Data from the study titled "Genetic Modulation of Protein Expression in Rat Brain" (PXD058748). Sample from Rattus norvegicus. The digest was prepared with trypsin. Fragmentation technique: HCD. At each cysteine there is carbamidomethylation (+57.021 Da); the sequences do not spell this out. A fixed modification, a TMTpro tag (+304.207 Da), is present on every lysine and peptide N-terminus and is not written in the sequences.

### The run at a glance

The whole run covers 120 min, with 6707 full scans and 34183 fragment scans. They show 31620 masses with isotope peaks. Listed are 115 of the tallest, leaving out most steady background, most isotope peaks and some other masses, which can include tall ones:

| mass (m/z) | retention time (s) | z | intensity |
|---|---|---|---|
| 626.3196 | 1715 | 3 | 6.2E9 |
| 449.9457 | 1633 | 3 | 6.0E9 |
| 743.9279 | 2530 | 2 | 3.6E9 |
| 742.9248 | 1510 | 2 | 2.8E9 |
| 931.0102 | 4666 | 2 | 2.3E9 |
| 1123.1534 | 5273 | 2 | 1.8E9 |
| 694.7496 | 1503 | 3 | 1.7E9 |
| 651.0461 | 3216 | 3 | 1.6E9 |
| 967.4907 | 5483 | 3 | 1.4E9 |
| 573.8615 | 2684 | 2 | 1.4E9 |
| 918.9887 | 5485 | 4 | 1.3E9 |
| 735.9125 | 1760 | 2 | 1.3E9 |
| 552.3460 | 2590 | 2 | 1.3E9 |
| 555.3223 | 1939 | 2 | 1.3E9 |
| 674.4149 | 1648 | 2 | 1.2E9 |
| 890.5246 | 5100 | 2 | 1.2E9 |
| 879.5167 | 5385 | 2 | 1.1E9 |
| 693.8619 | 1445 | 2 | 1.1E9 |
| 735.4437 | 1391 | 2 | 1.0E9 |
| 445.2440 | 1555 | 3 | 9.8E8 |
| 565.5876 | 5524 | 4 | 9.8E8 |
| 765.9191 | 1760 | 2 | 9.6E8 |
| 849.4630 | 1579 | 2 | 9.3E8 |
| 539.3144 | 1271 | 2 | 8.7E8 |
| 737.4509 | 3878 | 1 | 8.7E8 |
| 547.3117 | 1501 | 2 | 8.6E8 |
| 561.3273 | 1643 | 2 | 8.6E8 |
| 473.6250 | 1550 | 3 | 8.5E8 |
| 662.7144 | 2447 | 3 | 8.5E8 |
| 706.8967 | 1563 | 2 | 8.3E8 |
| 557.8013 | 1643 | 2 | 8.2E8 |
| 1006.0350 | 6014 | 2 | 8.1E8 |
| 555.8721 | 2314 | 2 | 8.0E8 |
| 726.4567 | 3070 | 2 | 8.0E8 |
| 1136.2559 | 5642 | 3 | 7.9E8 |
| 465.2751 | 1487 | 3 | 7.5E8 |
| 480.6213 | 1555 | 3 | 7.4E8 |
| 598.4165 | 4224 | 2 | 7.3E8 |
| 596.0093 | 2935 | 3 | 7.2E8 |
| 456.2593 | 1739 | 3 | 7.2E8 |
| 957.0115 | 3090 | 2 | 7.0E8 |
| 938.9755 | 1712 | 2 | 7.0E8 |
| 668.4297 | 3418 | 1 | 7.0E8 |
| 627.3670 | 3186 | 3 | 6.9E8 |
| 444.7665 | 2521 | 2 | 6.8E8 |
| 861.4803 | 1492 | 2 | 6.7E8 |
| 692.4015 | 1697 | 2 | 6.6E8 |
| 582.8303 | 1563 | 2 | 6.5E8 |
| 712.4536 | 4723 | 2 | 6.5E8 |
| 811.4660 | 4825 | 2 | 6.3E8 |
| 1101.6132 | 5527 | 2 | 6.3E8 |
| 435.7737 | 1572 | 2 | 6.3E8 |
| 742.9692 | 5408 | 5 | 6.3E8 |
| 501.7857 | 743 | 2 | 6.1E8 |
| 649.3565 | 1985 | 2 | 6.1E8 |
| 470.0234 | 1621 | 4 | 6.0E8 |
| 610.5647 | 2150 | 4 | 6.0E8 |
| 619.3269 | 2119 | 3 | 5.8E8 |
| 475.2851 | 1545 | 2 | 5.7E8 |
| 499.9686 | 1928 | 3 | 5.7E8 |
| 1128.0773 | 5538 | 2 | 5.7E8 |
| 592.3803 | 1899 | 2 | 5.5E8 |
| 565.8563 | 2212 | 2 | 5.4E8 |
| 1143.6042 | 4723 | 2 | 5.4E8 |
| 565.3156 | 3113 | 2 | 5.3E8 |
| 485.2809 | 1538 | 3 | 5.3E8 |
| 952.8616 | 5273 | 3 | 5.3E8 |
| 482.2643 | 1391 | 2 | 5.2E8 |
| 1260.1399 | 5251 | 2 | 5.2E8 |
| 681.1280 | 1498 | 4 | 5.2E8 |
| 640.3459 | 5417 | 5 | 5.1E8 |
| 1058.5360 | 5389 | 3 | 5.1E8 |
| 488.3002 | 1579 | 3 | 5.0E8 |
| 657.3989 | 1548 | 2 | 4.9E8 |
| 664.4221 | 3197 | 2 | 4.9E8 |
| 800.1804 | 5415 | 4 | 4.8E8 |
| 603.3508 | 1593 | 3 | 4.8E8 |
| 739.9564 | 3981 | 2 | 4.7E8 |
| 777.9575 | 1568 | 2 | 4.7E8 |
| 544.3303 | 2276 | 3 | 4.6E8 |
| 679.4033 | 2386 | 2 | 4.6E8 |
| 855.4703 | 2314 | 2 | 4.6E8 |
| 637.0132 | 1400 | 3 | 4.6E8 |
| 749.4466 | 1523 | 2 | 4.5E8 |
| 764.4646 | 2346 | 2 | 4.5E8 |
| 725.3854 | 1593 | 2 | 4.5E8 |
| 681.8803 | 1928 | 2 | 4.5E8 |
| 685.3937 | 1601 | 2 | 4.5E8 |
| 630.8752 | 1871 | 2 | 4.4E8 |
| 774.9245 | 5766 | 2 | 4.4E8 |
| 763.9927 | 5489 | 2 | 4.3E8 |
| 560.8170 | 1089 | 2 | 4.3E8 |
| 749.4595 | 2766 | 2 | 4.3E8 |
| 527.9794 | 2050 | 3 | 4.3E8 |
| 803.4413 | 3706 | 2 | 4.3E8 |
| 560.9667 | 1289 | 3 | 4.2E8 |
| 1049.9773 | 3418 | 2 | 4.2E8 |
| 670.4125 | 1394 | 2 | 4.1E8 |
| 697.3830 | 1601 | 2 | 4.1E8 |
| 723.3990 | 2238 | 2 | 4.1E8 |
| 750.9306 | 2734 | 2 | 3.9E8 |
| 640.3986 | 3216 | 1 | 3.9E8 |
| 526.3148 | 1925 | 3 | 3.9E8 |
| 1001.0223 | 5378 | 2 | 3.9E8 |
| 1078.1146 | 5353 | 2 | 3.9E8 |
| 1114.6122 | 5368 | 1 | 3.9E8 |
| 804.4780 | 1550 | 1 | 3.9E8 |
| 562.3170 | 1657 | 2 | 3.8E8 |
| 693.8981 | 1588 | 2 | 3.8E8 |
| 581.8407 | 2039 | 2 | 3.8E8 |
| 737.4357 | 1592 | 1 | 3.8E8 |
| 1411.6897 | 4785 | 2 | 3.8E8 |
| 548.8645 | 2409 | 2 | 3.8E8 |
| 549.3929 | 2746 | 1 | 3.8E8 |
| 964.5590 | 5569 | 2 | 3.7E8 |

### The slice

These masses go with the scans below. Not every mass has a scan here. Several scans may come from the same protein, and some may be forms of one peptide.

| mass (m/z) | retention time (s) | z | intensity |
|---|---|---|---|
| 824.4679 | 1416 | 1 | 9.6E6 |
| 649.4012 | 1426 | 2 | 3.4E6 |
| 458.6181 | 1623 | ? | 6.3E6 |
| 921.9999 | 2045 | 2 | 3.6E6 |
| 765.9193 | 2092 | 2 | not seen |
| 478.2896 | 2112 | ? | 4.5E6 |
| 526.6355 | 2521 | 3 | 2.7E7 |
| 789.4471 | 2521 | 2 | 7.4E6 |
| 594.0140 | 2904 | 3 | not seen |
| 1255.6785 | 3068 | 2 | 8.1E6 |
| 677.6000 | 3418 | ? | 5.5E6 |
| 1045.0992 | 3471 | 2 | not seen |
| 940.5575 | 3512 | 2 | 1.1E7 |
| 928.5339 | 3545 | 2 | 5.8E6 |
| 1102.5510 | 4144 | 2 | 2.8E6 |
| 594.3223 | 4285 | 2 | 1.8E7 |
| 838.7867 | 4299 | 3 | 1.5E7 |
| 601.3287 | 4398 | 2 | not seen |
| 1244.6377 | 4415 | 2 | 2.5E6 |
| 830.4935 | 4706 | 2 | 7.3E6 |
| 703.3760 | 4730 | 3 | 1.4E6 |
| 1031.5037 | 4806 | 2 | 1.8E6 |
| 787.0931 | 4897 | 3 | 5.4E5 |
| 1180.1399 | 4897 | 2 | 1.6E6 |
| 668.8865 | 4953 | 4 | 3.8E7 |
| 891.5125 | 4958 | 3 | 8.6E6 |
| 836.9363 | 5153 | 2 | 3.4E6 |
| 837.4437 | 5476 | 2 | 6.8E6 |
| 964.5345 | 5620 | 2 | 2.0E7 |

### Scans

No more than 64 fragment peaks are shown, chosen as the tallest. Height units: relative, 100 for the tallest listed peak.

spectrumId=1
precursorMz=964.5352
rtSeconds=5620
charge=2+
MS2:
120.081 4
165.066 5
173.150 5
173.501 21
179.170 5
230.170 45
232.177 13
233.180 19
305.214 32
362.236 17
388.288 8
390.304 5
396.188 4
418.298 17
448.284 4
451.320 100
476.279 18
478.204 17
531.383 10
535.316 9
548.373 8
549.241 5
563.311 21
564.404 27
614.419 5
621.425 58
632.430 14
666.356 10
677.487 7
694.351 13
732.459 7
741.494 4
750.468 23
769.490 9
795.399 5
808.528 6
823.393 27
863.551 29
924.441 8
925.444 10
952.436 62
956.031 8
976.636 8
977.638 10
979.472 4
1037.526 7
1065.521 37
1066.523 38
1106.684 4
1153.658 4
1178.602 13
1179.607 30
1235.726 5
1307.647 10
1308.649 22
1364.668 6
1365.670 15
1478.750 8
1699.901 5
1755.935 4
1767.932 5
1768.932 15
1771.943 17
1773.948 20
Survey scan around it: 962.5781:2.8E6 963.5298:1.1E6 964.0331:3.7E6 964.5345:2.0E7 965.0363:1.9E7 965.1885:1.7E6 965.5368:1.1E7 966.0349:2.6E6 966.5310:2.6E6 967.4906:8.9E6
Possible peptides:
* GNSMEEILEGLK [firm]
Peak labels: {"305.214": "whole tag", "362.236": "b1", "448.284": "a2", "451.320": "y1", "476.279": "b2", "535.316": "a3", "563.311": "b3", "564.404": "y2", "621.425": "y3", "666.356": "a4", "694.351": "b4", "732.459": "y4-18", "750.468": "y4", "795.399": "a5", "823.393": "b5", "863.551": "y5", "924.441": "a6", "952.436": "b6", "956.031": "parent-17(2+)", "976.636": "y6", "1037.526": "a7", "1065.521": "b7", "1066.523": "b7 13C", "1178.602": "b8", "1307.647": "b9", "1364.668": "b10"}

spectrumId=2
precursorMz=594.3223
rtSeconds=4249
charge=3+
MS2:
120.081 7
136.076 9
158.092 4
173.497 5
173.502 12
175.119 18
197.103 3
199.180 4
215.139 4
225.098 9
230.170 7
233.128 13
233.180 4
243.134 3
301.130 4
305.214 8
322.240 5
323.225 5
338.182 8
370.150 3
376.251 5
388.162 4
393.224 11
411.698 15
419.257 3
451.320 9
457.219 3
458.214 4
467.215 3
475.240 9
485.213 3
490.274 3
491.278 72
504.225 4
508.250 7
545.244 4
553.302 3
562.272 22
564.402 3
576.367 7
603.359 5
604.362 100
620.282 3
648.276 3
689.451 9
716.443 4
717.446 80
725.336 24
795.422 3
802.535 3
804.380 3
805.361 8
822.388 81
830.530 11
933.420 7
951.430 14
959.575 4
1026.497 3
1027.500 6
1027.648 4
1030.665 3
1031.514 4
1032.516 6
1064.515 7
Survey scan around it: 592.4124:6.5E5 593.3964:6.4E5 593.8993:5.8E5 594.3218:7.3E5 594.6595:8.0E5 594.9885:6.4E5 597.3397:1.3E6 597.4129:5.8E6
Possible peptides:
* ADLLLEPYSHYR [firm]
Peak labels: {"136.076": "Imm-Y", "158.092": "y1-17", "175.119": "y1", "197.103": "int. SH-28", "215.139": "int. LE-28", "225.098": "int. SH", "243.134": "int. LE", "301.130": "int. HY", "305.214": "whole tag", "338.182": "y2", "370.150": "int. YSH-18", "376.251": "b1", "388.162": "int. YSH", "411.698": "y6(2+)", "458.214": "y3-17", "467.215": "y7-18(2+)", "475.240": "y3", "485.213": "int. PYSH", "491.278": "b2", "545.244": "y4-17", "562.272": "y4", "576.367": "a3", "604.362": "b3", "648.276": "int. PYSHY", "689.451": "a4", "717.446": "b4", "725.336": "y5", "802.535": "a5", "804.380": "y6-18", "805.361": "y6-17", "822.388": "y6", "830.530": "b5", "933.420": "y7-18", "951.430": "y7", "959.575": "b6", "1064.515": "y8"}

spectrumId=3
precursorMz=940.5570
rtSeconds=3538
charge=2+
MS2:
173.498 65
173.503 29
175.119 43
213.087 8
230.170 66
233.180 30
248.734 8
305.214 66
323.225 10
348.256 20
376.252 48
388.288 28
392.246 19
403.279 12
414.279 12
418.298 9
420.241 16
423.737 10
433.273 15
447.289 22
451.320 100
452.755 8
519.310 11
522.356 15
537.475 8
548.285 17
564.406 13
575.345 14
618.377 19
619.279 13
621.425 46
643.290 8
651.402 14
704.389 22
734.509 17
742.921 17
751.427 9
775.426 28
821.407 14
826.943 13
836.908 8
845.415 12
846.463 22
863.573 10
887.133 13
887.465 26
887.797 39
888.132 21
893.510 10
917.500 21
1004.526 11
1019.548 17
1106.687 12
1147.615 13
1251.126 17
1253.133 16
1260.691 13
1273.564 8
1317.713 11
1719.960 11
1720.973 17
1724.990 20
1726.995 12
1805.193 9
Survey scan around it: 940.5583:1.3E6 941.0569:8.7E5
Possible peptides:
* AAQEAAATQLGLK [firm]
Peak labels: {"305.214": "whole tag", "348.256": "a1", "376.252": "b1", "447.289": "b2", "451.320": "y1", "564.406": "y2", "575.345": "b3", "621.425": "y3", "704.389": "b4", "734.509": "y4", "775.426": "b5", "846.463": "b6", "917.500": "b7"}

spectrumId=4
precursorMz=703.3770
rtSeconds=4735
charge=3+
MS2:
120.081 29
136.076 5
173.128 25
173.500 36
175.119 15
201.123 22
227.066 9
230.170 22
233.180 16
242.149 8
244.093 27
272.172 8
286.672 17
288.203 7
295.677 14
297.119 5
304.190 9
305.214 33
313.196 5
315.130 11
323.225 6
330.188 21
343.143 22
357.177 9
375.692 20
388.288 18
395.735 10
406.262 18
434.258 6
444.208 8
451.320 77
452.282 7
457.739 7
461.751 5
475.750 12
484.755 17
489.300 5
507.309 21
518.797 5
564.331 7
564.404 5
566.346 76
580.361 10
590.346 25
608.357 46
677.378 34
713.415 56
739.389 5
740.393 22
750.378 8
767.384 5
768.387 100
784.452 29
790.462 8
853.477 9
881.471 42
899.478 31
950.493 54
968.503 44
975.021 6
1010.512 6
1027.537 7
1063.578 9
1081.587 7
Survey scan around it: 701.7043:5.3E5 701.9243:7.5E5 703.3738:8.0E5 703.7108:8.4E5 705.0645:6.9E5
Possible peptides:
* TTTCISLQDAFDK [firm]
Peak labels: {"120.081": "Imm-F", "173.128": "int. IS-28", "201.123": "int. IS", "242.149": "int. LQ", "244.093": "int. QD", "305.214": "whole tag", "315.130": "int. QDA", "357.177": "int. LQD", "406.262": "b1", "444.208": "int. SLQD", "451.320": "y1", "489.300": "b2-18", "507.309": "b2", "566.346": "y2", "580.361": "a3", "590.346": "b3-18", "608.357": "b3", "713.415": "y3", "740.393": "a4", "750.378": "b4-18", "768.387": "b4", "784.452": "y4", "853.477": "a5", "881.471": "b5", "899.478": "y5", "950.493": "b6-18", "968.503": "b6", "1010.512": "y6-17", "1027.537": "y6", "1063.578": "b7-18", "1081.587": "b7"}

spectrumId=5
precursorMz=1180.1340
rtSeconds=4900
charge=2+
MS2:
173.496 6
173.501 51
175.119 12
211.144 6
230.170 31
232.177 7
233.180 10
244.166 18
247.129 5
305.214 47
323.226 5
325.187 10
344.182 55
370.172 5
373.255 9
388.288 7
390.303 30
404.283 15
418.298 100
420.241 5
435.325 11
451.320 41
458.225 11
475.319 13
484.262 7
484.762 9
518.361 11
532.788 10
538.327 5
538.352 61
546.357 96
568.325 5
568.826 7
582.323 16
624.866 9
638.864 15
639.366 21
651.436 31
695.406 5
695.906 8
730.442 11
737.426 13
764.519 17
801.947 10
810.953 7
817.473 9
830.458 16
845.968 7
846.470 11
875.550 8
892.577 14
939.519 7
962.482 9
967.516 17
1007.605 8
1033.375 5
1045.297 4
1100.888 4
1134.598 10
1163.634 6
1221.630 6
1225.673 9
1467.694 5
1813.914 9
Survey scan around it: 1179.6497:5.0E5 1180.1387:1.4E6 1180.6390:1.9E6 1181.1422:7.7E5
Possible peptides:
* LQPSSTSESMDQLLSK [firm]
Peak labels: {"305.214": "whole tag", "390.303": "a1", "418.298": "b1", "451.320": "y1", "518.361": "a2", "538.352": "y2", "546.357": "b2", "651.436": "y3", "730.442": "b4", "764.519": "y4", "817.473": "b5", "875.550": "y5-17", "892.577": "y5", "962.482": "y15-18(2+)", "1007.605": "y6", "1134.598": "b8", "1221.630": "b9", "1225.673": "y8", "1467.694": "b11", "1813.914": "y14"}

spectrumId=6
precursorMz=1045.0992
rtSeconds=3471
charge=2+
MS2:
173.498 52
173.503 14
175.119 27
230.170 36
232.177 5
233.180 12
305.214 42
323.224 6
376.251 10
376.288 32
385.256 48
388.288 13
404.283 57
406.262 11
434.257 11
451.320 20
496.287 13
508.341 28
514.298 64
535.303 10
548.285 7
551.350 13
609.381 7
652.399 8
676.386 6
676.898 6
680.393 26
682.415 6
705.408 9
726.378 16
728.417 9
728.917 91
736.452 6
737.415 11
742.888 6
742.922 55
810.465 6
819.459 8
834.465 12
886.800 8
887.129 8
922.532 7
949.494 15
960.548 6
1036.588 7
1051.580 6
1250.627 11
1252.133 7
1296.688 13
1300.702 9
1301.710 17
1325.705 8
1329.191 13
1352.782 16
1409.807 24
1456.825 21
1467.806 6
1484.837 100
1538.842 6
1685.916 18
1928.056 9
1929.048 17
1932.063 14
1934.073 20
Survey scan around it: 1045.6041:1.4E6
Possible peptides:
* VFEGPPKPDEPLR [firm]
Peak labels: {"175.119": "y1", "305.214": "whole tag", "376.288": "a1", "385.256": "y3", "404.283": "b1", "496.287": "y4-18", "514.298": "y4", "551.350": "b2", "652.399": "a3", "676.898": "y9(2+)", "680.393": "b3", "682.415": "b7(2+)", "705.408": "y10(2+)", "726.378": "y6", "737.415": "b4", "834.465": "b5", "1036.588": "parent-17(2+)", "1352.782": "y9", "1409.807": "y10", "1538.842": "y11", "1685.916": "y12"}

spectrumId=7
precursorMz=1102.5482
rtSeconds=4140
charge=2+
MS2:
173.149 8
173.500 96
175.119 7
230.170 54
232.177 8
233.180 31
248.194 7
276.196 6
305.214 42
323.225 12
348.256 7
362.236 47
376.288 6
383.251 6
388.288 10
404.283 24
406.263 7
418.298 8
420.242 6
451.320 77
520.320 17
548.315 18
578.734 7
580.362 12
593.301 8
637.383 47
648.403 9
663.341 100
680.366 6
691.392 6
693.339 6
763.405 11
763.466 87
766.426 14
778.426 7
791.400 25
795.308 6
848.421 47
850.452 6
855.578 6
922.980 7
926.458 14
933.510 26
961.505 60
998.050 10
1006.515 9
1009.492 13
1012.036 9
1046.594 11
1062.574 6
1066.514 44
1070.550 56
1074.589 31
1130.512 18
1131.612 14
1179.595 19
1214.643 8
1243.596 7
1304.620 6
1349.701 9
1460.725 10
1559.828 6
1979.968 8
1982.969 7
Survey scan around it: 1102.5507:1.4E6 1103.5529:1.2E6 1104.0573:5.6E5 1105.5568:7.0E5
Possible peptides:
* GWDQGLLGM(ox)CEGEK [firm]
Peak labels: {"305.214": "whole tag", "362.236": "b1", "451.320": "y1", "520.320": "a2", "548.315": "b2", "580.362": "y2", "637.383": "y3", "663.341": "b3", "763.405": "a4", "766.426": "y4", "791.400": "b4", "848.421": "b5", "926.458": "y5", "933.510": "a6", "961.505": "b6", "1009.492": "y6-64", "1046.594": "a7", "1066.514": "y7-64", "1070.550": "parent-64(2+)", "1074.589": "b7", "1130.512": "y7", "1131.612": "b8", "1179.595": "y8-64", "1214.643": "b9-64", "1243.596": "y8", "1349.701": "y10-64"}

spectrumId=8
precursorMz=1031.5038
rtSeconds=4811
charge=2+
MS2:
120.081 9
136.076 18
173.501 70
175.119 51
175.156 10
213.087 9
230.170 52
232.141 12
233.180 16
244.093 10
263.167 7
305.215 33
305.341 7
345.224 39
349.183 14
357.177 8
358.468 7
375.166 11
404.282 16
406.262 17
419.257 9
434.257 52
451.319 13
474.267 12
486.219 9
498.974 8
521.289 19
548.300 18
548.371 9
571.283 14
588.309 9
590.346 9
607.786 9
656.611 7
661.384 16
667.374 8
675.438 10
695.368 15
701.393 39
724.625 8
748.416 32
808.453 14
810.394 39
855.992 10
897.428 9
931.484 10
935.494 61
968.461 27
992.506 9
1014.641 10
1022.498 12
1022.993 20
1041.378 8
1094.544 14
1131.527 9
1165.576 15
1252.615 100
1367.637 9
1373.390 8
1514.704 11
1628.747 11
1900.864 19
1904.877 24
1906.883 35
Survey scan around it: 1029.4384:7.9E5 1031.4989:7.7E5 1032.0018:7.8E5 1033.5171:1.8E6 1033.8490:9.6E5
Possible peptides:
* ENFDSAYTELNEIGR [firm]
Peak labels: {"120.081": "Imm-F", "136.076": "Imm-Y", "175.119": "y1", "232.141": "y2", "244.093": "int. NE", "305.215": "whole tag", "345.224": "y3", "357.177": "int. ELN", "406.262": "a1", "434.257": "b1", "474.267": "y4", "486.219": "int. ELNE", "548.300": "b2", "571.283": "y5-17", "588.309": "y5", "667.374": "a3", "695.368": "b3", "701.393": "y6", "810.394": "b4", "897.428": "b5", "931.484": "y8", "968.461": "b6", "1022.498": "parent-18(2+)", "1022.993": "parent-17(2+)", "1094.544": "y9", "1131.527": "b7", "1165.576": "y10", "1252.615": "y11", "1367.637": "y12", "1514.704": "y13", "1628.747": "y14"}

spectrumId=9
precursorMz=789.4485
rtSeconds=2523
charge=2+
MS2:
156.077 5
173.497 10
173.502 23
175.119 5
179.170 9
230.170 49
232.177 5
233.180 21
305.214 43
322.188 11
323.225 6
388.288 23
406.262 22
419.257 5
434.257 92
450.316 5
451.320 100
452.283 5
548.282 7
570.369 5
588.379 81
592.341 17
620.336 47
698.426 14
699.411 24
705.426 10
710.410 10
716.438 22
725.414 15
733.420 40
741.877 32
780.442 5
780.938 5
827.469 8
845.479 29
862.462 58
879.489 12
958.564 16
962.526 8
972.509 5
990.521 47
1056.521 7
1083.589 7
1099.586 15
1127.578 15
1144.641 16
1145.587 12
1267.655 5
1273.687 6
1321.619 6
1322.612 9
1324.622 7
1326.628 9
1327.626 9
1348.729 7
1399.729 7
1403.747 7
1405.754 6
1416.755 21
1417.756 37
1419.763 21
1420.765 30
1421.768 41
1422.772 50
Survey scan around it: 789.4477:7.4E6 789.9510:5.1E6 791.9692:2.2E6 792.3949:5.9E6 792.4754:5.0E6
Possible peptides:
* EWLEQHK [firm]
Peak labels: {"305.214": "whole tag", "406.262": "a1", "434.257": "b1", "451.320": "y1", "570.369": "y2-18", "588.379": "y2", "592.341": "a2", "620.336": "b2", "698.426": "y3-18", "699.411": "y3-17", "705.426": "a3", "716.438": "y3", "733.420": "b3", "780.442": "parent-18(2+)", "780.938": "parent-17(2+)", "827.469": "y4-18", "845.479": "y4", "862.462": "b4", "958.564": "y5", "962.526": "a5", "972.509": "b5-18", "990.521": "b5", "1099.586": "a6", "1127.578": "b6", "1144.641": "y6"}

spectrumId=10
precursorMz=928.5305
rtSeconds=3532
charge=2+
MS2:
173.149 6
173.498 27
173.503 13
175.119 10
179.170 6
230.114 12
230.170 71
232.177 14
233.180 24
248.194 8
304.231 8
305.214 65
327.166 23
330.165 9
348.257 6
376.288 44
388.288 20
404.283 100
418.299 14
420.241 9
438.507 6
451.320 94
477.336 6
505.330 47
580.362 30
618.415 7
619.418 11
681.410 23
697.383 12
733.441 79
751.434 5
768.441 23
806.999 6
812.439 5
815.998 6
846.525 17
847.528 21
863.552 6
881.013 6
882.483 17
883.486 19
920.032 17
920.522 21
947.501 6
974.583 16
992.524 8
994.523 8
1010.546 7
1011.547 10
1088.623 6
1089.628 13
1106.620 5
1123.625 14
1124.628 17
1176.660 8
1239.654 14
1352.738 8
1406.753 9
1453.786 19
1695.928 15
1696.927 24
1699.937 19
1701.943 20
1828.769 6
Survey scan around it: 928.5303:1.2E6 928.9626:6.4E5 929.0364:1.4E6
Possible peptides:
* VTLDLQNSTEK [firm]
Peak labels: {"305.214": "whole tag", "330.165": "int. TLD", "376.288": "a1", "404.283": "b1", "451.320": "y1", "477.336": "a2", "505.330": "b2", "580.362": "y2", "618.415": "b3", "681.410": "y3", "733.441": "b4", "768.441": "y4", "846.525": "b5", "882.483": "y5", "883.486": "y5 13C", "974.583": "b6", "992.524": "y6-18", "1010.546": "y6", "1088.623": "b7", "1123.625": "y7", "1124.628": "y7 13C"}

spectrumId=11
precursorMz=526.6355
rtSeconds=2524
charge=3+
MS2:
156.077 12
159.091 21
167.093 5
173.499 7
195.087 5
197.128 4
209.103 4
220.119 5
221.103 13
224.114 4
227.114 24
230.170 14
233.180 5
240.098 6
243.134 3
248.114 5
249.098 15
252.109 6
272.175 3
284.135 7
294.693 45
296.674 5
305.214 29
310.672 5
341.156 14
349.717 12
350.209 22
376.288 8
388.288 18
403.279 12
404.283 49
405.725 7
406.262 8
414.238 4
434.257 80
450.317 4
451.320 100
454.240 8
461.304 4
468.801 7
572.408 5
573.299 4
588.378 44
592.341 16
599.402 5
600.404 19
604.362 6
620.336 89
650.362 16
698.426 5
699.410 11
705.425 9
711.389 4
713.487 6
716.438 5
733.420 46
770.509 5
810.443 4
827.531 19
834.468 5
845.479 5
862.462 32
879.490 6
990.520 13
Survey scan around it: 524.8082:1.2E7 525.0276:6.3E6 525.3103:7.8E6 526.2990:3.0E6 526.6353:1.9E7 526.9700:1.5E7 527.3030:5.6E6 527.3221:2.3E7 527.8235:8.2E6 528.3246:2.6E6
Same neutral mass as scan 9, at another charge and at about the same time. Shared peaks include that scan's b2, b3, b4, b5, y1, y2, y3 and y4.
Possible peptides:
* EWLEQHK [firm]
Peak labels: {"159.091": "Imm-W", "243.134": "int. LE", "294.693": "y2(2+)", "305.214": "whole tag", "350.209": "y3-17(2+)", "406.262": "a1", "414.238": "y4-18(2+)", "434.257": "b1", "451.320": "y1", "588.378": "y2", "592.341": "a2", "620.336": "b2", "698.426": "y3-18", "699.410": "y3-17", "705.425": "a3", "716.438": "y3", "733.420": "b3", "834.468": "a4", "845.479": "y4", "862.462": "b4", "990.520": "b5"}

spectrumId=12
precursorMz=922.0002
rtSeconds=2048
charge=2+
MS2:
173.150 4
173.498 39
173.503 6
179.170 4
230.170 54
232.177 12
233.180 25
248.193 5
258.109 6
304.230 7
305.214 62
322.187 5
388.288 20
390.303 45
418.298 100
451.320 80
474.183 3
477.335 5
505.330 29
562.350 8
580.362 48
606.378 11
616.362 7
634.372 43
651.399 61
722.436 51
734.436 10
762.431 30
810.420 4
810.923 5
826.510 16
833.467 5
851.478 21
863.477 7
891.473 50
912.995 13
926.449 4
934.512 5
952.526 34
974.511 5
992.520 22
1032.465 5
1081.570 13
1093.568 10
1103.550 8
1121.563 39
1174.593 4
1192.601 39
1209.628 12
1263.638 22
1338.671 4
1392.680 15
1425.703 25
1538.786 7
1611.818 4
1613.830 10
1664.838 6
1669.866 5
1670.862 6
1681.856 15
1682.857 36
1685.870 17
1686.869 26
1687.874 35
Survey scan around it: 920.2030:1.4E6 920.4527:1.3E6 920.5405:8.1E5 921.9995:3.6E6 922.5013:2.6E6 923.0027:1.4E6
Possible peptides:
* LSEQETEAAEK [firm]
Peak labels: {"258.109": "int. EQ", "305.214": "whole tag", "390.303": "a1", "418.298": "b1", "451.320": "y1", "474.183": "int. SEQE", "477.335": "a2", "505.330": "b2", "562.350": "y2-18", "580.362": "y2", "606.378": "a3", "616.362": "b3-18", "634.372": "b3", "651.399": "y3", "722.436": "y4", "734.436": "a4", "762.431": "b4", "833.467": "y5-18", "851.478": "y5", "863.477": "a5", "891.473": "b5", "912.995": "parent-18(2+)", "934.512": "y6-18", "952.526": "y6", "974.511": "b6-18", "992.520": "b6", "1081.570": "y7", "1093.568": "a7", "1103.550": "b7-18", "1121.563": "b7", "1174.593": "b8-18", "1192.601": "b8", "1209.628": "y8", "1263.638": "b9", "1338.671": "y9", "1392.680": "b10", "1425.703": "y10"}

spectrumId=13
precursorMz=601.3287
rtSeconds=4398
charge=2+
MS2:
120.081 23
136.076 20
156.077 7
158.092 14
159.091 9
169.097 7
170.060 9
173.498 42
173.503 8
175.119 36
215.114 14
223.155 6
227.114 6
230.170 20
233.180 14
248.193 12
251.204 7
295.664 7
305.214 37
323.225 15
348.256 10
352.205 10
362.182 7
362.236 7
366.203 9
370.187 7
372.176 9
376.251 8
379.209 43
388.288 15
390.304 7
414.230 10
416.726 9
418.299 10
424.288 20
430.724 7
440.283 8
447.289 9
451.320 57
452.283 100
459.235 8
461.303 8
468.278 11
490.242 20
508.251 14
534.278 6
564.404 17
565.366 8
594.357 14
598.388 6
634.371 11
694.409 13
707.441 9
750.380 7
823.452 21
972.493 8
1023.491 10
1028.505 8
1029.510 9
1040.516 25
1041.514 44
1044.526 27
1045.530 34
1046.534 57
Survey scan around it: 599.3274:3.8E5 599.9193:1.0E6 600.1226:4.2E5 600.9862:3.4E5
Possible peptides:
* FLEEFGR [good]
Peak labels: {"120.081": "Imm-F", "158.092": "y1-17", "175.119": "y1", "215.114": "y2-17", "305.214": "whole tag", "362.182": "y3-17", "372.176": "int. LEE", "379.209": "y3", "424.288": "a1", "452.283": "b1", "490.242": "y4-18", "508.251": "y4", "565.366": "b2", "694.409": "b3", "750.380": "y6", "823.452": "b4"}

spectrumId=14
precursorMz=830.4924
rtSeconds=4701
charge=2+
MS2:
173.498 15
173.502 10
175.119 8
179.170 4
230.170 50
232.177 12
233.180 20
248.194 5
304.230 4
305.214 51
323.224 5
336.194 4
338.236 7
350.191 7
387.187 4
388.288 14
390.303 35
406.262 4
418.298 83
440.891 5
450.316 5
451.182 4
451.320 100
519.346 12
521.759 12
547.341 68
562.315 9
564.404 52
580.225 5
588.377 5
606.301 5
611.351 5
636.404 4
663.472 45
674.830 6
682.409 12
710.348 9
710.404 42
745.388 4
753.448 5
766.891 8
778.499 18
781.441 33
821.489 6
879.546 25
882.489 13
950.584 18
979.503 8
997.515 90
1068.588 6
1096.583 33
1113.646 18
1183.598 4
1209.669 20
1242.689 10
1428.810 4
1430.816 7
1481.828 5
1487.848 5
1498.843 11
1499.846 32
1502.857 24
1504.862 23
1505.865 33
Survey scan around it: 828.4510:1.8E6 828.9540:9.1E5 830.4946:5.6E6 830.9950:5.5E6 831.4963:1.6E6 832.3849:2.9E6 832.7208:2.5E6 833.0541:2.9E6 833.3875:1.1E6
Possible peptides:
* LEYATDVLK [firm]
Peak labels: {"305.214": "whole tag", "387.187": "int. ATDV", "390.303": "a1", "418.298": "b1", "451.182": "int. YATD", "451.320": "y1", "519.346": "a2", "547.341": "b2", "564.404": "y2", "663.472": "y3", "682.409": "a3", "710.404": "b3", "753.448": "a4", "778.499": "y4", "781.441": "b4", "821.489": "parent-18(2+)", "879.546": "y5", "882.489": "b5", "950.584": "y6", "979.503": "b6-18", "997.515": "b6", "1068.588": "a7", "1096.583": "b7", "1113.646": "y7", "1209.669": "b8", "1242.689": "y8"}

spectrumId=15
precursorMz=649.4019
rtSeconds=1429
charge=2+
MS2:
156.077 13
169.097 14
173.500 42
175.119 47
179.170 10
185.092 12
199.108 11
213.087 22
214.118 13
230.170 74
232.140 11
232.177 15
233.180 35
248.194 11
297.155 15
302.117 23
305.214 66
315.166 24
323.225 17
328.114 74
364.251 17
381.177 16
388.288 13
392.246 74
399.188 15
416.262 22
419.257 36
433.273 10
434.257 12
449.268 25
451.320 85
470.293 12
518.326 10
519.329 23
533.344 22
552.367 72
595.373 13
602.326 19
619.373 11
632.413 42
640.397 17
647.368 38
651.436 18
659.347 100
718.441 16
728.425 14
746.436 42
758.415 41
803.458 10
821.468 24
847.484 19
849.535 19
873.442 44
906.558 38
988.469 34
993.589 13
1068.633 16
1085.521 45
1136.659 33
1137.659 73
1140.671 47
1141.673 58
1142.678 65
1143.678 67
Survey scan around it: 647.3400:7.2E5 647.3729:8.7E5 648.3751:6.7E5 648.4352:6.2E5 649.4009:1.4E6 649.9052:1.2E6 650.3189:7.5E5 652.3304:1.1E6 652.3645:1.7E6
Possible peptides:
* SGPTVTK [tentative]
Peak labels: {"305.214": "whole tag", "364.251": "a1", "392.246": "b1", "416.262": "y5-18(2+)", "449.268": "b2", "451.320": "y1", "518.326": "a3", "552.367": "y2", "619.373": "a4", "640.397": "parent-18(2+)", "647.368": "b4", "651.436": "y3", "718.441": "a5", "728.425": "b5-18", "746.436": "b5", "847.484": "b6", "849.535": "y5", "906.558": "y6"}

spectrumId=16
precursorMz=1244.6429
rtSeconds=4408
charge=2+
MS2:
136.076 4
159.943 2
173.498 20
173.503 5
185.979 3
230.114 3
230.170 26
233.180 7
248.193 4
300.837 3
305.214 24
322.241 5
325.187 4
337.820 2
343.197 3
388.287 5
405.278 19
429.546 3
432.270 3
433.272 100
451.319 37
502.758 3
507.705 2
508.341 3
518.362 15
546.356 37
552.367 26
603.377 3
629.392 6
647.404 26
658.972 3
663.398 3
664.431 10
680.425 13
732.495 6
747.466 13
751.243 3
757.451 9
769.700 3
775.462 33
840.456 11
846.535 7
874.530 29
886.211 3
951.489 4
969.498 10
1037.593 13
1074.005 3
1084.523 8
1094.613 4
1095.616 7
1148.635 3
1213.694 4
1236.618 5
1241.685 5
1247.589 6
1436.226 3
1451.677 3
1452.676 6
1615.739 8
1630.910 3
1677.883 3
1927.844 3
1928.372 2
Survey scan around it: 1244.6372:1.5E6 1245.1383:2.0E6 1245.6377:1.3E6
Possible peptides:
* QITQVYGFYDECQTK [good]
Peak labels: {"136.076": "Imm-Y", "230.114": "int. TQ", "305.214": "whole tag", "325.187": "int. ITQ-18", "343.197": "int. ITQ", "405.278": "a1", "433.272": "b1", "451.319": "y1", "518.362": "a2", "546.356": "b2", "552.367": "y2", "629.392": "b3-18", "647.404": "b3", "663.398": "y3-17", "680.425": "y3", "747.466": "a4", "757.451": "b4-18", "775.462": "b4", "840.456": "y4", "846.535": "a5", "874.530": "b5", "951.489": "y5-18", "969.498": "y5", "1037.593": "b6", "1084.523": "y6", "1094.613": "b7", "1213.694": "a8", "1241.685": "b8", "1247.589": "y7", "1451.677": "y9"}

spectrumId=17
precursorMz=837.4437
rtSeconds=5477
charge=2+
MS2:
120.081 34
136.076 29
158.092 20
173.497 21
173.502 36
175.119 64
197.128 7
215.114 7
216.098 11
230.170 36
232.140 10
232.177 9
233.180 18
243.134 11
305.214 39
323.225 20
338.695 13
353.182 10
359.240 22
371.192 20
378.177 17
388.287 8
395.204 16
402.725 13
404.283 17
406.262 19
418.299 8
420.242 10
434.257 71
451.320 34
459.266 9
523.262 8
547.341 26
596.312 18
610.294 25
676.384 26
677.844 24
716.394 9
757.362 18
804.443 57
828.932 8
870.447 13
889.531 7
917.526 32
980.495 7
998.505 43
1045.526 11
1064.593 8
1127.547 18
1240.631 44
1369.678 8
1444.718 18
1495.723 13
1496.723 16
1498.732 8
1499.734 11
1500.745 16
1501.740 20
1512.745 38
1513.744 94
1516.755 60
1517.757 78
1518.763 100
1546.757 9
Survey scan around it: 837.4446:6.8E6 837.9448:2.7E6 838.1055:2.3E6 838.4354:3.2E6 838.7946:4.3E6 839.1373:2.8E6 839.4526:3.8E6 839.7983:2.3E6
Possible peptides:
* ELEQLFSQYGR [firm]
Peak labels: {"120.081": "Imm-F", "136.076": "Imm-Y", "158.092": "y1-17", "175.119": "y1", "215.114": "y2-17", "216.098": "int. SQ", "232.140": "y2", "243.134": "int. LE", "305.214": "whole tag", "353.182": "int. LEQ-18", "371.192": "int. LEQ", "378.177": "y3-17", "395.204": "y3", "406.262": "a1", "434.257": "b1", "523.262": "y4", "547.341": "b2", "610.294": "y5", "676.384": "b3", "757.362": "y6", "804.443": "b4", "828.932": "parent-17(2+)", "870.447": "y7", "889.531": "a5", "917.526": "b5", "980.495": "y8-18", "998.505": "y8", "1064.593": "b6", "1127.547": "y9", "1240.631": "y10"}

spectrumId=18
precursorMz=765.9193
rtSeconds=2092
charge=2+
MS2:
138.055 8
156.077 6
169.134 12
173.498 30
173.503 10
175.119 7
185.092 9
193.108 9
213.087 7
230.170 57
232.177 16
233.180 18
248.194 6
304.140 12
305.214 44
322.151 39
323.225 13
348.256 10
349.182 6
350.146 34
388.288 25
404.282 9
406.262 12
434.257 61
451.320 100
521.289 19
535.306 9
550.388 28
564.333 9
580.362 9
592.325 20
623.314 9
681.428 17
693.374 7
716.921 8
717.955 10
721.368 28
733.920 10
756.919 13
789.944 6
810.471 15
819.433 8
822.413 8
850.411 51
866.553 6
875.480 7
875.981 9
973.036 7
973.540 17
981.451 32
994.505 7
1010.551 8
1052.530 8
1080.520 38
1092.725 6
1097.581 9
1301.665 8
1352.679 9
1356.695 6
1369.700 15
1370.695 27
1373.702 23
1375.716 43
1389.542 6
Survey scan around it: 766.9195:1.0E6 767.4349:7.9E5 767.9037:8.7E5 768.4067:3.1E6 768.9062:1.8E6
Possible peptides:
* ESAEEMVK [firm]
Peak labels: {"305.214": "whole tag", "406.262": "a1", "434.257": "b1", "451.320": "y1", "521.289": "b2", "550.388": "y2", "564.333": "a3", "592.325": "b3", "681.428": "y3", "693.374": "a4", "721.368": "b4", "756.919": "parent-18(2+)", "810.471": "y4", "822.413": "a5", "850.411": "b5", "981.451": "b6", "1010.551": "y6", "1052.530": "a7", "1080.520": "b7", "1097.581": "y7"}

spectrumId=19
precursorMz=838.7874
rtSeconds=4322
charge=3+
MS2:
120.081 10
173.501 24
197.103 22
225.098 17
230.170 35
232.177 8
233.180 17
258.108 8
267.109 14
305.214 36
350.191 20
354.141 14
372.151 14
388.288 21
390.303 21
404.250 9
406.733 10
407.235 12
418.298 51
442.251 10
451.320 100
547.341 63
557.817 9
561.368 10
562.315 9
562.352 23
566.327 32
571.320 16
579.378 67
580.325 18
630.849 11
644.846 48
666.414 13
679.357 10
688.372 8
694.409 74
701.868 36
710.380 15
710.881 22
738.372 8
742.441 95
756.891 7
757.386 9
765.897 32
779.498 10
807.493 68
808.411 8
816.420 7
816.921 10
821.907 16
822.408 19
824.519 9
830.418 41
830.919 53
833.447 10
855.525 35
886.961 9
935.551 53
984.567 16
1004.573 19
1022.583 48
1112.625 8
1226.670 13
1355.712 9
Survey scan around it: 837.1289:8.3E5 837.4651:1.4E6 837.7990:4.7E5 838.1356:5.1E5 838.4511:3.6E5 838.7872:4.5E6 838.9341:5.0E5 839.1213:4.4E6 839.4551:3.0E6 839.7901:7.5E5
Possible peptides:
* IEFLQSHENQEIYQK [firm]
Peak labels: {"120.081": "Imm-F", "197.103": "int. SH-28", "225.098": "int. SH", "258.108": "int. QE", "267.109": "int. HE", "305.214": "whole tag", "354.141": "int. SHE", "372.151": "int. ENQ", "390.303": "a1", "418.298": "b1", "451.320": "y1", "547.341": "b2", "561.368": "y2-18", "562.352": "y2-17", "571.320": "b7-18(2+)", "579.378": "y2", "580.325": "b7(2+)", "644.846": "b8(2+)", "666.414": "a3", "694.409": "b3", "701.868": "b9(2+)", "738.372": "y9-17(2+)", "742.441": "y3", "756.891": "b10-18(2+)", "757.386": "b10-17(2+)", "765.897": "b10(2+)", "779.498": "a4", "807.493": "b4", "821.907": "b11-17(2+)", "822.408": "b11-17(2+) 13C", "830.418": "b11(2+)", "830.919": "b11(2+) 13C", "855.525": "y4", "886.961": "b12(2+)", "935.551": "b5", "984.567": "y5", "1004.573": "b6-18", "1022.583": "b6", "1112.625": "y6", "1226.670": "y7", "1355.712": "y8"}

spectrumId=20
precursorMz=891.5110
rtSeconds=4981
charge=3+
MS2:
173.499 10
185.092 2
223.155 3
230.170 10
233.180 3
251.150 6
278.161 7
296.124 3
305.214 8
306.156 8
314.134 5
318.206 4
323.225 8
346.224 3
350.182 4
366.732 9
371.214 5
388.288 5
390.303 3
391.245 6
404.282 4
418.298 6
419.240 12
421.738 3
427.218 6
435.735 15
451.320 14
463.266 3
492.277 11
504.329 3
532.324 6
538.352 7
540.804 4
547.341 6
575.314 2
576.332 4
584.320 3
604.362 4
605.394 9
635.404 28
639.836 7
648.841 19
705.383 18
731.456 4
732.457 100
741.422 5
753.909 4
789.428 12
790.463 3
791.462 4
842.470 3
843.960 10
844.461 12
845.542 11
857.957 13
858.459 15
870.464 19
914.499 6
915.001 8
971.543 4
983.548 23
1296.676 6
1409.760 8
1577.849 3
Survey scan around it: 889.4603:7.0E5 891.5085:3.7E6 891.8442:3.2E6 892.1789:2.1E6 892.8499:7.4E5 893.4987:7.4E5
Possible peptides:
* LEGHELPSELPAHLLPPSK [firm]
Peak labels: {"185.092": "int. PS", "223.155": "int. HL-28", "251.150": "int. HL", "296.124": "int. PSE-18", "305.214": "whole tag", "306.156": "int. PAH", "314.134": "int. PSE", "318.206": "y3(2+)", "366.732": "y4(2+)", "371.214": "b4(2+)", "390.303": "a1", "418.298": "b1", "419.240": "int. LPAH", "427.218": "int. ELPS", "435.735": "b5(2+)", "451.320": "y1", "492.277": "b6(2+)", "532.324": "int. PAHLL", "538.352": "y2", "540.804": "b7(2+)", "547.341": "b2", "575.314": "b8-18(2+)", "584.320": "b8(2+)", "604.362": "b3", "635.404": "y3", "639.836": "b9-18(2+)", "648.841": "b9(2+)", "705.383": "b10(2+)", "732.457": "y4", "741.422": "b4", "753.909": "b11(2+)", "789.428": "b12(2+)", "842.470": "a5", "845.542": "y5", "857.957": "b13(2+)", "858.459": "b13(2+) 13C", "870.464": "b5", "914.499": "b14(2+)", "915.001": "b14(2+) 13C", "983.548": "b6", "1296.676": "b9", "1409.760": "b10", "1577.849": "b12"}

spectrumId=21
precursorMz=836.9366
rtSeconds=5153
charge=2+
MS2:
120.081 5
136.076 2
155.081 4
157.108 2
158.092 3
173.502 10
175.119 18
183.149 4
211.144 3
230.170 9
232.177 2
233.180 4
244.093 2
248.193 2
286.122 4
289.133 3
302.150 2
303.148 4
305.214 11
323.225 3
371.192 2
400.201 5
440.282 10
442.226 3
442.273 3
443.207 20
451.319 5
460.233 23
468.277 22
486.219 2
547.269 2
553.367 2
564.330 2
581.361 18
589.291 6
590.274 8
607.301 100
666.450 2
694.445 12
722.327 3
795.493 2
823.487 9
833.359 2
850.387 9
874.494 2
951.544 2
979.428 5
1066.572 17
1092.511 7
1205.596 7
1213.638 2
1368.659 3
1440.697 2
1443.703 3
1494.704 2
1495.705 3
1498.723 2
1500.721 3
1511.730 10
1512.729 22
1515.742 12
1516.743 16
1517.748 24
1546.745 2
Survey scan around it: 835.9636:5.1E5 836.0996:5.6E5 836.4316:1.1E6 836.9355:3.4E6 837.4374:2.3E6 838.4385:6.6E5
Possible peptides:
* YLLEQDFPGMR [firm]
Peak labels: {"120.081": "Imm-F", "136.076": "Imm-Y", "155.081": "int. PG", "157.108": "y1-18", "158.092": "y1-17", "175.119": "y1", "244.093": "int. QD", "286.122": "int. PGM", "289.133": "y2-17", "302.150": "int. FPG", "305.214": "whole tag", "371.192": "int. LEQ", "440.282": "a1", "443.207": "y4-17", "460.233": "y4", "468.277": "b1", "486.219": "int. LEQD", "553.367": "a2", "581.361": "b2", "590.274": "y5-17", "607.301": "y5", "666.450": "a3", "694.445": "b3", "722.327": "y6", "795.493": "a4", "823.487": "b4", "833.359": "y7-17", "850.387": "y7", "951.544": "b5", "979.428": "y8", "1066.572": "b6", "1092.511": "y9", "1205.596": "y10", "1213.638": "b7"}

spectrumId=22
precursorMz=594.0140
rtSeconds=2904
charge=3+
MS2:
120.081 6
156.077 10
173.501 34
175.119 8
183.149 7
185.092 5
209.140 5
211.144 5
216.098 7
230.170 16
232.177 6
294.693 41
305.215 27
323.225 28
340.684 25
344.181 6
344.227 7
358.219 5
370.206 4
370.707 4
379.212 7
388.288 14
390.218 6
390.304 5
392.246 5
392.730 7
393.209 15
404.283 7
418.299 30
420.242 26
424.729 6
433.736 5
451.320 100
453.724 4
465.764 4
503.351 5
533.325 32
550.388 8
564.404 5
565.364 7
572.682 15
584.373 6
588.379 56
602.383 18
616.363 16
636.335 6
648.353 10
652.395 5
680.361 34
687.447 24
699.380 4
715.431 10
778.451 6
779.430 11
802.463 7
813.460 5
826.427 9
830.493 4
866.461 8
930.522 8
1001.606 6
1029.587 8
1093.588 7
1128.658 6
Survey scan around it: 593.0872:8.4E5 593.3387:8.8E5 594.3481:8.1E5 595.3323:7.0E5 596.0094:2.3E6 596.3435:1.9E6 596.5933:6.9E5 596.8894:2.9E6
Possible peptides:
* DLM(ox)VSQVVHK [firm]
Peak labels: {"216.098": "int. SQ", "294.693": "y2(2+)", "305.215": "whole tag", "344.227": "y3(2+)", "392.246": "a1", "420.242": "b1", "451.320": "y1", "533.325": "b2", "572.682": "parent-64(3+)", "588.379": "y2", "616.363": "b3-64", "680.361": "b3", "687.447": "y3", "715.431": "b4-64", "779.430": "b4", "802.463": "b5-64", "866.461": "b5", "930.522": "b6-64", "1001.606": "y6", "1029.587": "b7-64", "1093.588": "b7", "1128.658": "b8-64"}

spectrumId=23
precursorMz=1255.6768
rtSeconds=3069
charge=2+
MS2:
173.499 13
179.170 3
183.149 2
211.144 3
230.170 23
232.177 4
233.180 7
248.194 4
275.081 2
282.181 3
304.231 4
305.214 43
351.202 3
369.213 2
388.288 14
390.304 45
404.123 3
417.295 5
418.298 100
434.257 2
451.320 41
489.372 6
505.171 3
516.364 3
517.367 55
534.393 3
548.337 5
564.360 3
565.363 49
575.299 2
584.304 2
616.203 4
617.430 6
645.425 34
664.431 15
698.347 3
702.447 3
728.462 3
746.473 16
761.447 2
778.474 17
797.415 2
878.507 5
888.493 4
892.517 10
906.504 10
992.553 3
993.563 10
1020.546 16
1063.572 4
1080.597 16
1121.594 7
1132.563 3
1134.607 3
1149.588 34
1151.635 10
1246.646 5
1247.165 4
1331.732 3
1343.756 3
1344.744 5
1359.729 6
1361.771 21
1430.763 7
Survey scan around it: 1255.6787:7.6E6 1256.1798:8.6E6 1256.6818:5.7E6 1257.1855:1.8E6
Possible peptides:
* IVQTCNEPLASTNNVNK [firm]
Peak labels: {"183.149": "int. PL-28", "211.144": "int. PL", "275.081": "int. CN", "282.181": "int. PLA", "305.214": "whole tag", "369.213": "int. PLAS", "390.304": "a1", "404.123": "int. CNE", "418.298": "b1", "451.320": "y1", "489.372": "a2", "505.171": "int. TCNE", "517.367": "b2", "548.337": "y2-17", "565.363": "y2", "584.304": "int. PLASTN", "617.430": "a3", "645.425": "b3", "664.431": "y3", "728.462": "b4-18", "746.473": "b4", "761.447": "y4-17", "778.474": "y4", "878.507": "a5", "888.493": "b5-18", "892.517": "y5", "906.504": "b5", "992.553": "a6", "993.563": "y6", "1020.546": "b6", "1063.572": "y7-17", "1080.597": "y7", "1121.594": "a7", "1132.563": "b7-17", "1134.607": "y8-17", "1149.588": "b7", "1151.635": "y8", "1246.646": "b8", "1247.165": "parent-17(2+)", "1331.732": "a9", "1343.756": "y10-18", "1344.744": "y10-17", "1359.729": "b9", "1361.771": "y10", "1430.763": "b10"}

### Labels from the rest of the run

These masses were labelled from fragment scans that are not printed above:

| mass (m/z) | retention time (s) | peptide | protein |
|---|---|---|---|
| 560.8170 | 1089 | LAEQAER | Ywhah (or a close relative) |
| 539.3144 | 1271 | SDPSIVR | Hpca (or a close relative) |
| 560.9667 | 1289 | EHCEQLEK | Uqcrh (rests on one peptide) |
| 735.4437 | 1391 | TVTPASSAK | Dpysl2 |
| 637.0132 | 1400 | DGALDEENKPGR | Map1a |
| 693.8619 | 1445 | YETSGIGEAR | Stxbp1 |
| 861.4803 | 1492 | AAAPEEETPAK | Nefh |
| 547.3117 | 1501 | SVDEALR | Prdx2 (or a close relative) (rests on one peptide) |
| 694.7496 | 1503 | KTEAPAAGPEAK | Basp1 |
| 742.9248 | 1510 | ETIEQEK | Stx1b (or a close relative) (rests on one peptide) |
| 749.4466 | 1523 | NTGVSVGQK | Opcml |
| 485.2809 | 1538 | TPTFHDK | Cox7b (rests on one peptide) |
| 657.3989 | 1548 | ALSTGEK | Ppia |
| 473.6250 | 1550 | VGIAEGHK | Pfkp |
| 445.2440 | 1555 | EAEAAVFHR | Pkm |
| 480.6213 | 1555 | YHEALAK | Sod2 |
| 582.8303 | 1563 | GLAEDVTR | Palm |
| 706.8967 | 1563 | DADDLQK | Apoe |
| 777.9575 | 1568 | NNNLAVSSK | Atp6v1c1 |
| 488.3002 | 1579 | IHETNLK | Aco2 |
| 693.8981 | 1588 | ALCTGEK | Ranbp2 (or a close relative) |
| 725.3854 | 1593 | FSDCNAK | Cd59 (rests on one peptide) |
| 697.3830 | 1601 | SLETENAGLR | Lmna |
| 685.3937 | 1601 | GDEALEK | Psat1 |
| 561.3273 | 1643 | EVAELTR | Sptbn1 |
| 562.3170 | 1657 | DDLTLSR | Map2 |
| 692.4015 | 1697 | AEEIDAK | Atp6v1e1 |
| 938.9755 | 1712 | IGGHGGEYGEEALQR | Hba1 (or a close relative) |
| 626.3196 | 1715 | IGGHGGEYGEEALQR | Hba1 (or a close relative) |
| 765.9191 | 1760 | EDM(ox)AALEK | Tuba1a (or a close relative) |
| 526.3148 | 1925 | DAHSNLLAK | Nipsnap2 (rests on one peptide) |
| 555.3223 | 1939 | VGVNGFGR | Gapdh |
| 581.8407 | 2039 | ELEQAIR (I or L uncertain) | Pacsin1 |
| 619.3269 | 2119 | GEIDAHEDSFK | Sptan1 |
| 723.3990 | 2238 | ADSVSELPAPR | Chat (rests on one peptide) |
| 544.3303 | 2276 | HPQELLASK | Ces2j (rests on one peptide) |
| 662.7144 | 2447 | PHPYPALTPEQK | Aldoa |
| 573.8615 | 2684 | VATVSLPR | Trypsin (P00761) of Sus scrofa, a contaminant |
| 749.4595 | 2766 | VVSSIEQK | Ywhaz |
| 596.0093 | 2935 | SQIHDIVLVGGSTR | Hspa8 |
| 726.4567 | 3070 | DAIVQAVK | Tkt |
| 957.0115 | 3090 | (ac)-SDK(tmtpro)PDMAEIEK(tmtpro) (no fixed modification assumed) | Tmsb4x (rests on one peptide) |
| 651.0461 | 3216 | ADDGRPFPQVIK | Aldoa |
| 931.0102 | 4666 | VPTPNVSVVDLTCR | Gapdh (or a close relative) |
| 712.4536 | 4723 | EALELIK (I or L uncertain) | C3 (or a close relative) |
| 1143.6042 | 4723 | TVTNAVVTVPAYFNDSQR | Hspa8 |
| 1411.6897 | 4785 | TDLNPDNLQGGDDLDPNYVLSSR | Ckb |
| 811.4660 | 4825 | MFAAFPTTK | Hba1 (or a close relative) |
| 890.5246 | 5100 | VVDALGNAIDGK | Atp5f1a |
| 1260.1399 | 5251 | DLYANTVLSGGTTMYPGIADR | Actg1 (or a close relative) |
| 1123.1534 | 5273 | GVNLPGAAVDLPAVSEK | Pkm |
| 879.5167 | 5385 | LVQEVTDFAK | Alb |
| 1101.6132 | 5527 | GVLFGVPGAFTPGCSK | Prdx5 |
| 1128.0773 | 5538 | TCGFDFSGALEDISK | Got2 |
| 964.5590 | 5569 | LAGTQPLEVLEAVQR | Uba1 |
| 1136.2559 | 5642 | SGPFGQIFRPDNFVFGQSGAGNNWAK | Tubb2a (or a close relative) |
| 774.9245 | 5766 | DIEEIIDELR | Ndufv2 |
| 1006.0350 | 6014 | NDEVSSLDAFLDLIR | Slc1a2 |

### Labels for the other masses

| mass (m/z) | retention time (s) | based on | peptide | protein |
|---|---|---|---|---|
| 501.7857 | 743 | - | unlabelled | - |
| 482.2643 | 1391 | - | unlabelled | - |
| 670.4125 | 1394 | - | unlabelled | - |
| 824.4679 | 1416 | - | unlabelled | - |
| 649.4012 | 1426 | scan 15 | SGPTVTK (only a guess) | Ddx46, if the peptide is right |
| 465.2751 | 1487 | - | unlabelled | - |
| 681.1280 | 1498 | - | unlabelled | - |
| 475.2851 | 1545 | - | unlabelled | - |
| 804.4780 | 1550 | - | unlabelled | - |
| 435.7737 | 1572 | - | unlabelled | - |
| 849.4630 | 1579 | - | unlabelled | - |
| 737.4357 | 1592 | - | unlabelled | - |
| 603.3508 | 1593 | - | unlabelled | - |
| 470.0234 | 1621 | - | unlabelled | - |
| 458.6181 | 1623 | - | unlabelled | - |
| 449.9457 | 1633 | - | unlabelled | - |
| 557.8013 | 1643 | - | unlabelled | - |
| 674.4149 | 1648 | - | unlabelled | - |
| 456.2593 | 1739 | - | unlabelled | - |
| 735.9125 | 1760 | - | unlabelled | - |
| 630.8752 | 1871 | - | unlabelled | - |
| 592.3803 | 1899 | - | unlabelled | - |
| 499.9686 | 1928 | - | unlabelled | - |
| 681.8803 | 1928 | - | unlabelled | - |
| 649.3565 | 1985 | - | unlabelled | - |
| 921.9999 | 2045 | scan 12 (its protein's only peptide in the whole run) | LSEQETEAAEK | Nsg1 (rests on one peptide) |
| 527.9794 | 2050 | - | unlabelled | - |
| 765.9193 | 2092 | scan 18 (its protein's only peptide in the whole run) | ESAEEMVK | Esf1 (rests on one peptide) |
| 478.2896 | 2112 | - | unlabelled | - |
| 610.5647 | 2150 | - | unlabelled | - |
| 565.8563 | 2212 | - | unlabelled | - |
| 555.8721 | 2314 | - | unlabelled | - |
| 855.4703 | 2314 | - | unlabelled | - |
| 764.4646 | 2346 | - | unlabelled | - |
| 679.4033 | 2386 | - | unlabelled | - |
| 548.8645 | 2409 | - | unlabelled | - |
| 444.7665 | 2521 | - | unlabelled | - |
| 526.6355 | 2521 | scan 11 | EWLEQHK | Macrod1 |
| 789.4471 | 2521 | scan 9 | EWLEQHK | Macrod1 |
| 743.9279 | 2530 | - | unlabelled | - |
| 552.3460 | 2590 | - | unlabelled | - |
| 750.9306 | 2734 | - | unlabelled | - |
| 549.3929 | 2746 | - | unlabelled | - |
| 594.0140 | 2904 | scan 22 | DLM(ox)VSQVVHK | Serpina3n |
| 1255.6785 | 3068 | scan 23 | IVQTCNEPLASTNNVNK | Plxna4 |
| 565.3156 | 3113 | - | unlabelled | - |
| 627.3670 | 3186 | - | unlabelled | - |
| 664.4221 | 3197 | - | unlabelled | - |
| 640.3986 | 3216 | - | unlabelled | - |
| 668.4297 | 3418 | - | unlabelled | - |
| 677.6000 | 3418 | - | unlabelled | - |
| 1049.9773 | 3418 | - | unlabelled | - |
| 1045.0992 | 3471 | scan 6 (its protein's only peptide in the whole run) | VFEGPPKPDEPLR | Nceh1 (rests on one peptide) |
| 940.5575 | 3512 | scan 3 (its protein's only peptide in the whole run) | AAQEAAATQLGLK | Ppox (rests on one peptide) |
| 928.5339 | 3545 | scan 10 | VTLDLQNSTEK | Htt |
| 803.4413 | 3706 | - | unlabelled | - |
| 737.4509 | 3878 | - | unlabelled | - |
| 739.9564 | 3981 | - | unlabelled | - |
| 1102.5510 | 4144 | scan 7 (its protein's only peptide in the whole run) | GWDQGLLGM(ox)CEGEK | Fkbp2 (rests on one peptide) |
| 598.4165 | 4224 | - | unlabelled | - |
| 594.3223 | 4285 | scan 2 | ADLLLEPYSHYR | Myh14 |
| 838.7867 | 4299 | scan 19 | IEFLQSHENQEIYQK | Kpna6 (or a close relative) |
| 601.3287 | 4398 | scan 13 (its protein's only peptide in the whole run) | FLEEFGR | Acad10 (rests on one peptide) |
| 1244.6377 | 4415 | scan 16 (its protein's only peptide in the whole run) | QITQVYGFYDECQTK | Ppp6c (rests on one peptide) |
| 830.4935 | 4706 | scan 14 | LEYATDVLK | Plxna4 |
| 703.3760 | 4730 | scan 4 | TTTCISLQDAFDK | Wdr7 |
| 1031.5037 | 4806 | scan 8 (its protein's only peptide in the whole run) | ENFDSAYTELNEIGR | Kalrn (rests on one peptide) |
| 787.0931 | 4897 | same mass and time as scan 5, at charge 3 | LQPSSTSESMDQLLSK | Atxn2 |
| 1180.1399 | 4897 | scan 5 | LQPSSTSESMDQLLSK | Atxn2 |
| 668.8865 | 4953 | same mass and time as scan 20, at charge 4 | LEGHELPSELPAHLLPPSK | Ehd3 |
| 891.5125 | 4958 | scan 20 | LEGHELPSELPAHLLPPSK | Ehd3 |
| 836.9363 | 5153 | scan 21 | YLLEQDFPGMR | Ehd3 |
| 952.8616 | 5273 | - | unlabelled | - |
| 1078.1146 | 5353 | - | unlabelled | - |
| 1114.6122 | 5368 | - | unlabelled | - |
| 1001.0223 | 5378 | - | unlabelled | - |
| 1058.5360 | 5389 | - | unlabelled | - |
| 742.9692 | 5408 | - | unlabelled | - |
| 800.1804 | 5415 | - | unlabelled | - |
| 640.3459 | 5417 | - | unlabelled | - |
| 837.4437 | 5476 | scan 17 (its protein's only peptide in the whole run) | ELEQLFSQYGR | Elavl4 (or a close relative) (rests on one peptide) |
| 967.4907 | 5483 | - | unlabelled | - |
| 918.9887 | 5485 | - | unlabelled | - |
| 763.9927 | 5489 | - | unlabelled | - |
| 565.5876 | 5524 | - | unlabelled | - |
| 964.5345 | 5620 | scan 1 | GNSMEEILEGLK | Serpina3n |

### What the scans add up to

- Scans 1 and 22: 2 peptides of Serine protease inhibitor A3N (Serpina3n, P09006). These scans cover residues 91-102 and 349-358 of its 418 residues.
- Scans 14 and 23: 2 peptides of Plexin-A4 (Plxna4, D3ZES7). These scans cover residues 99-115 and 1397-1405 of its 1893 residues.
- Scans 20 and 21: 2 peptides of EH domain-containing protein 3 (Ehd3, Q8R491). These scans cover residues 77-87 and 512-530 of its 535 residues.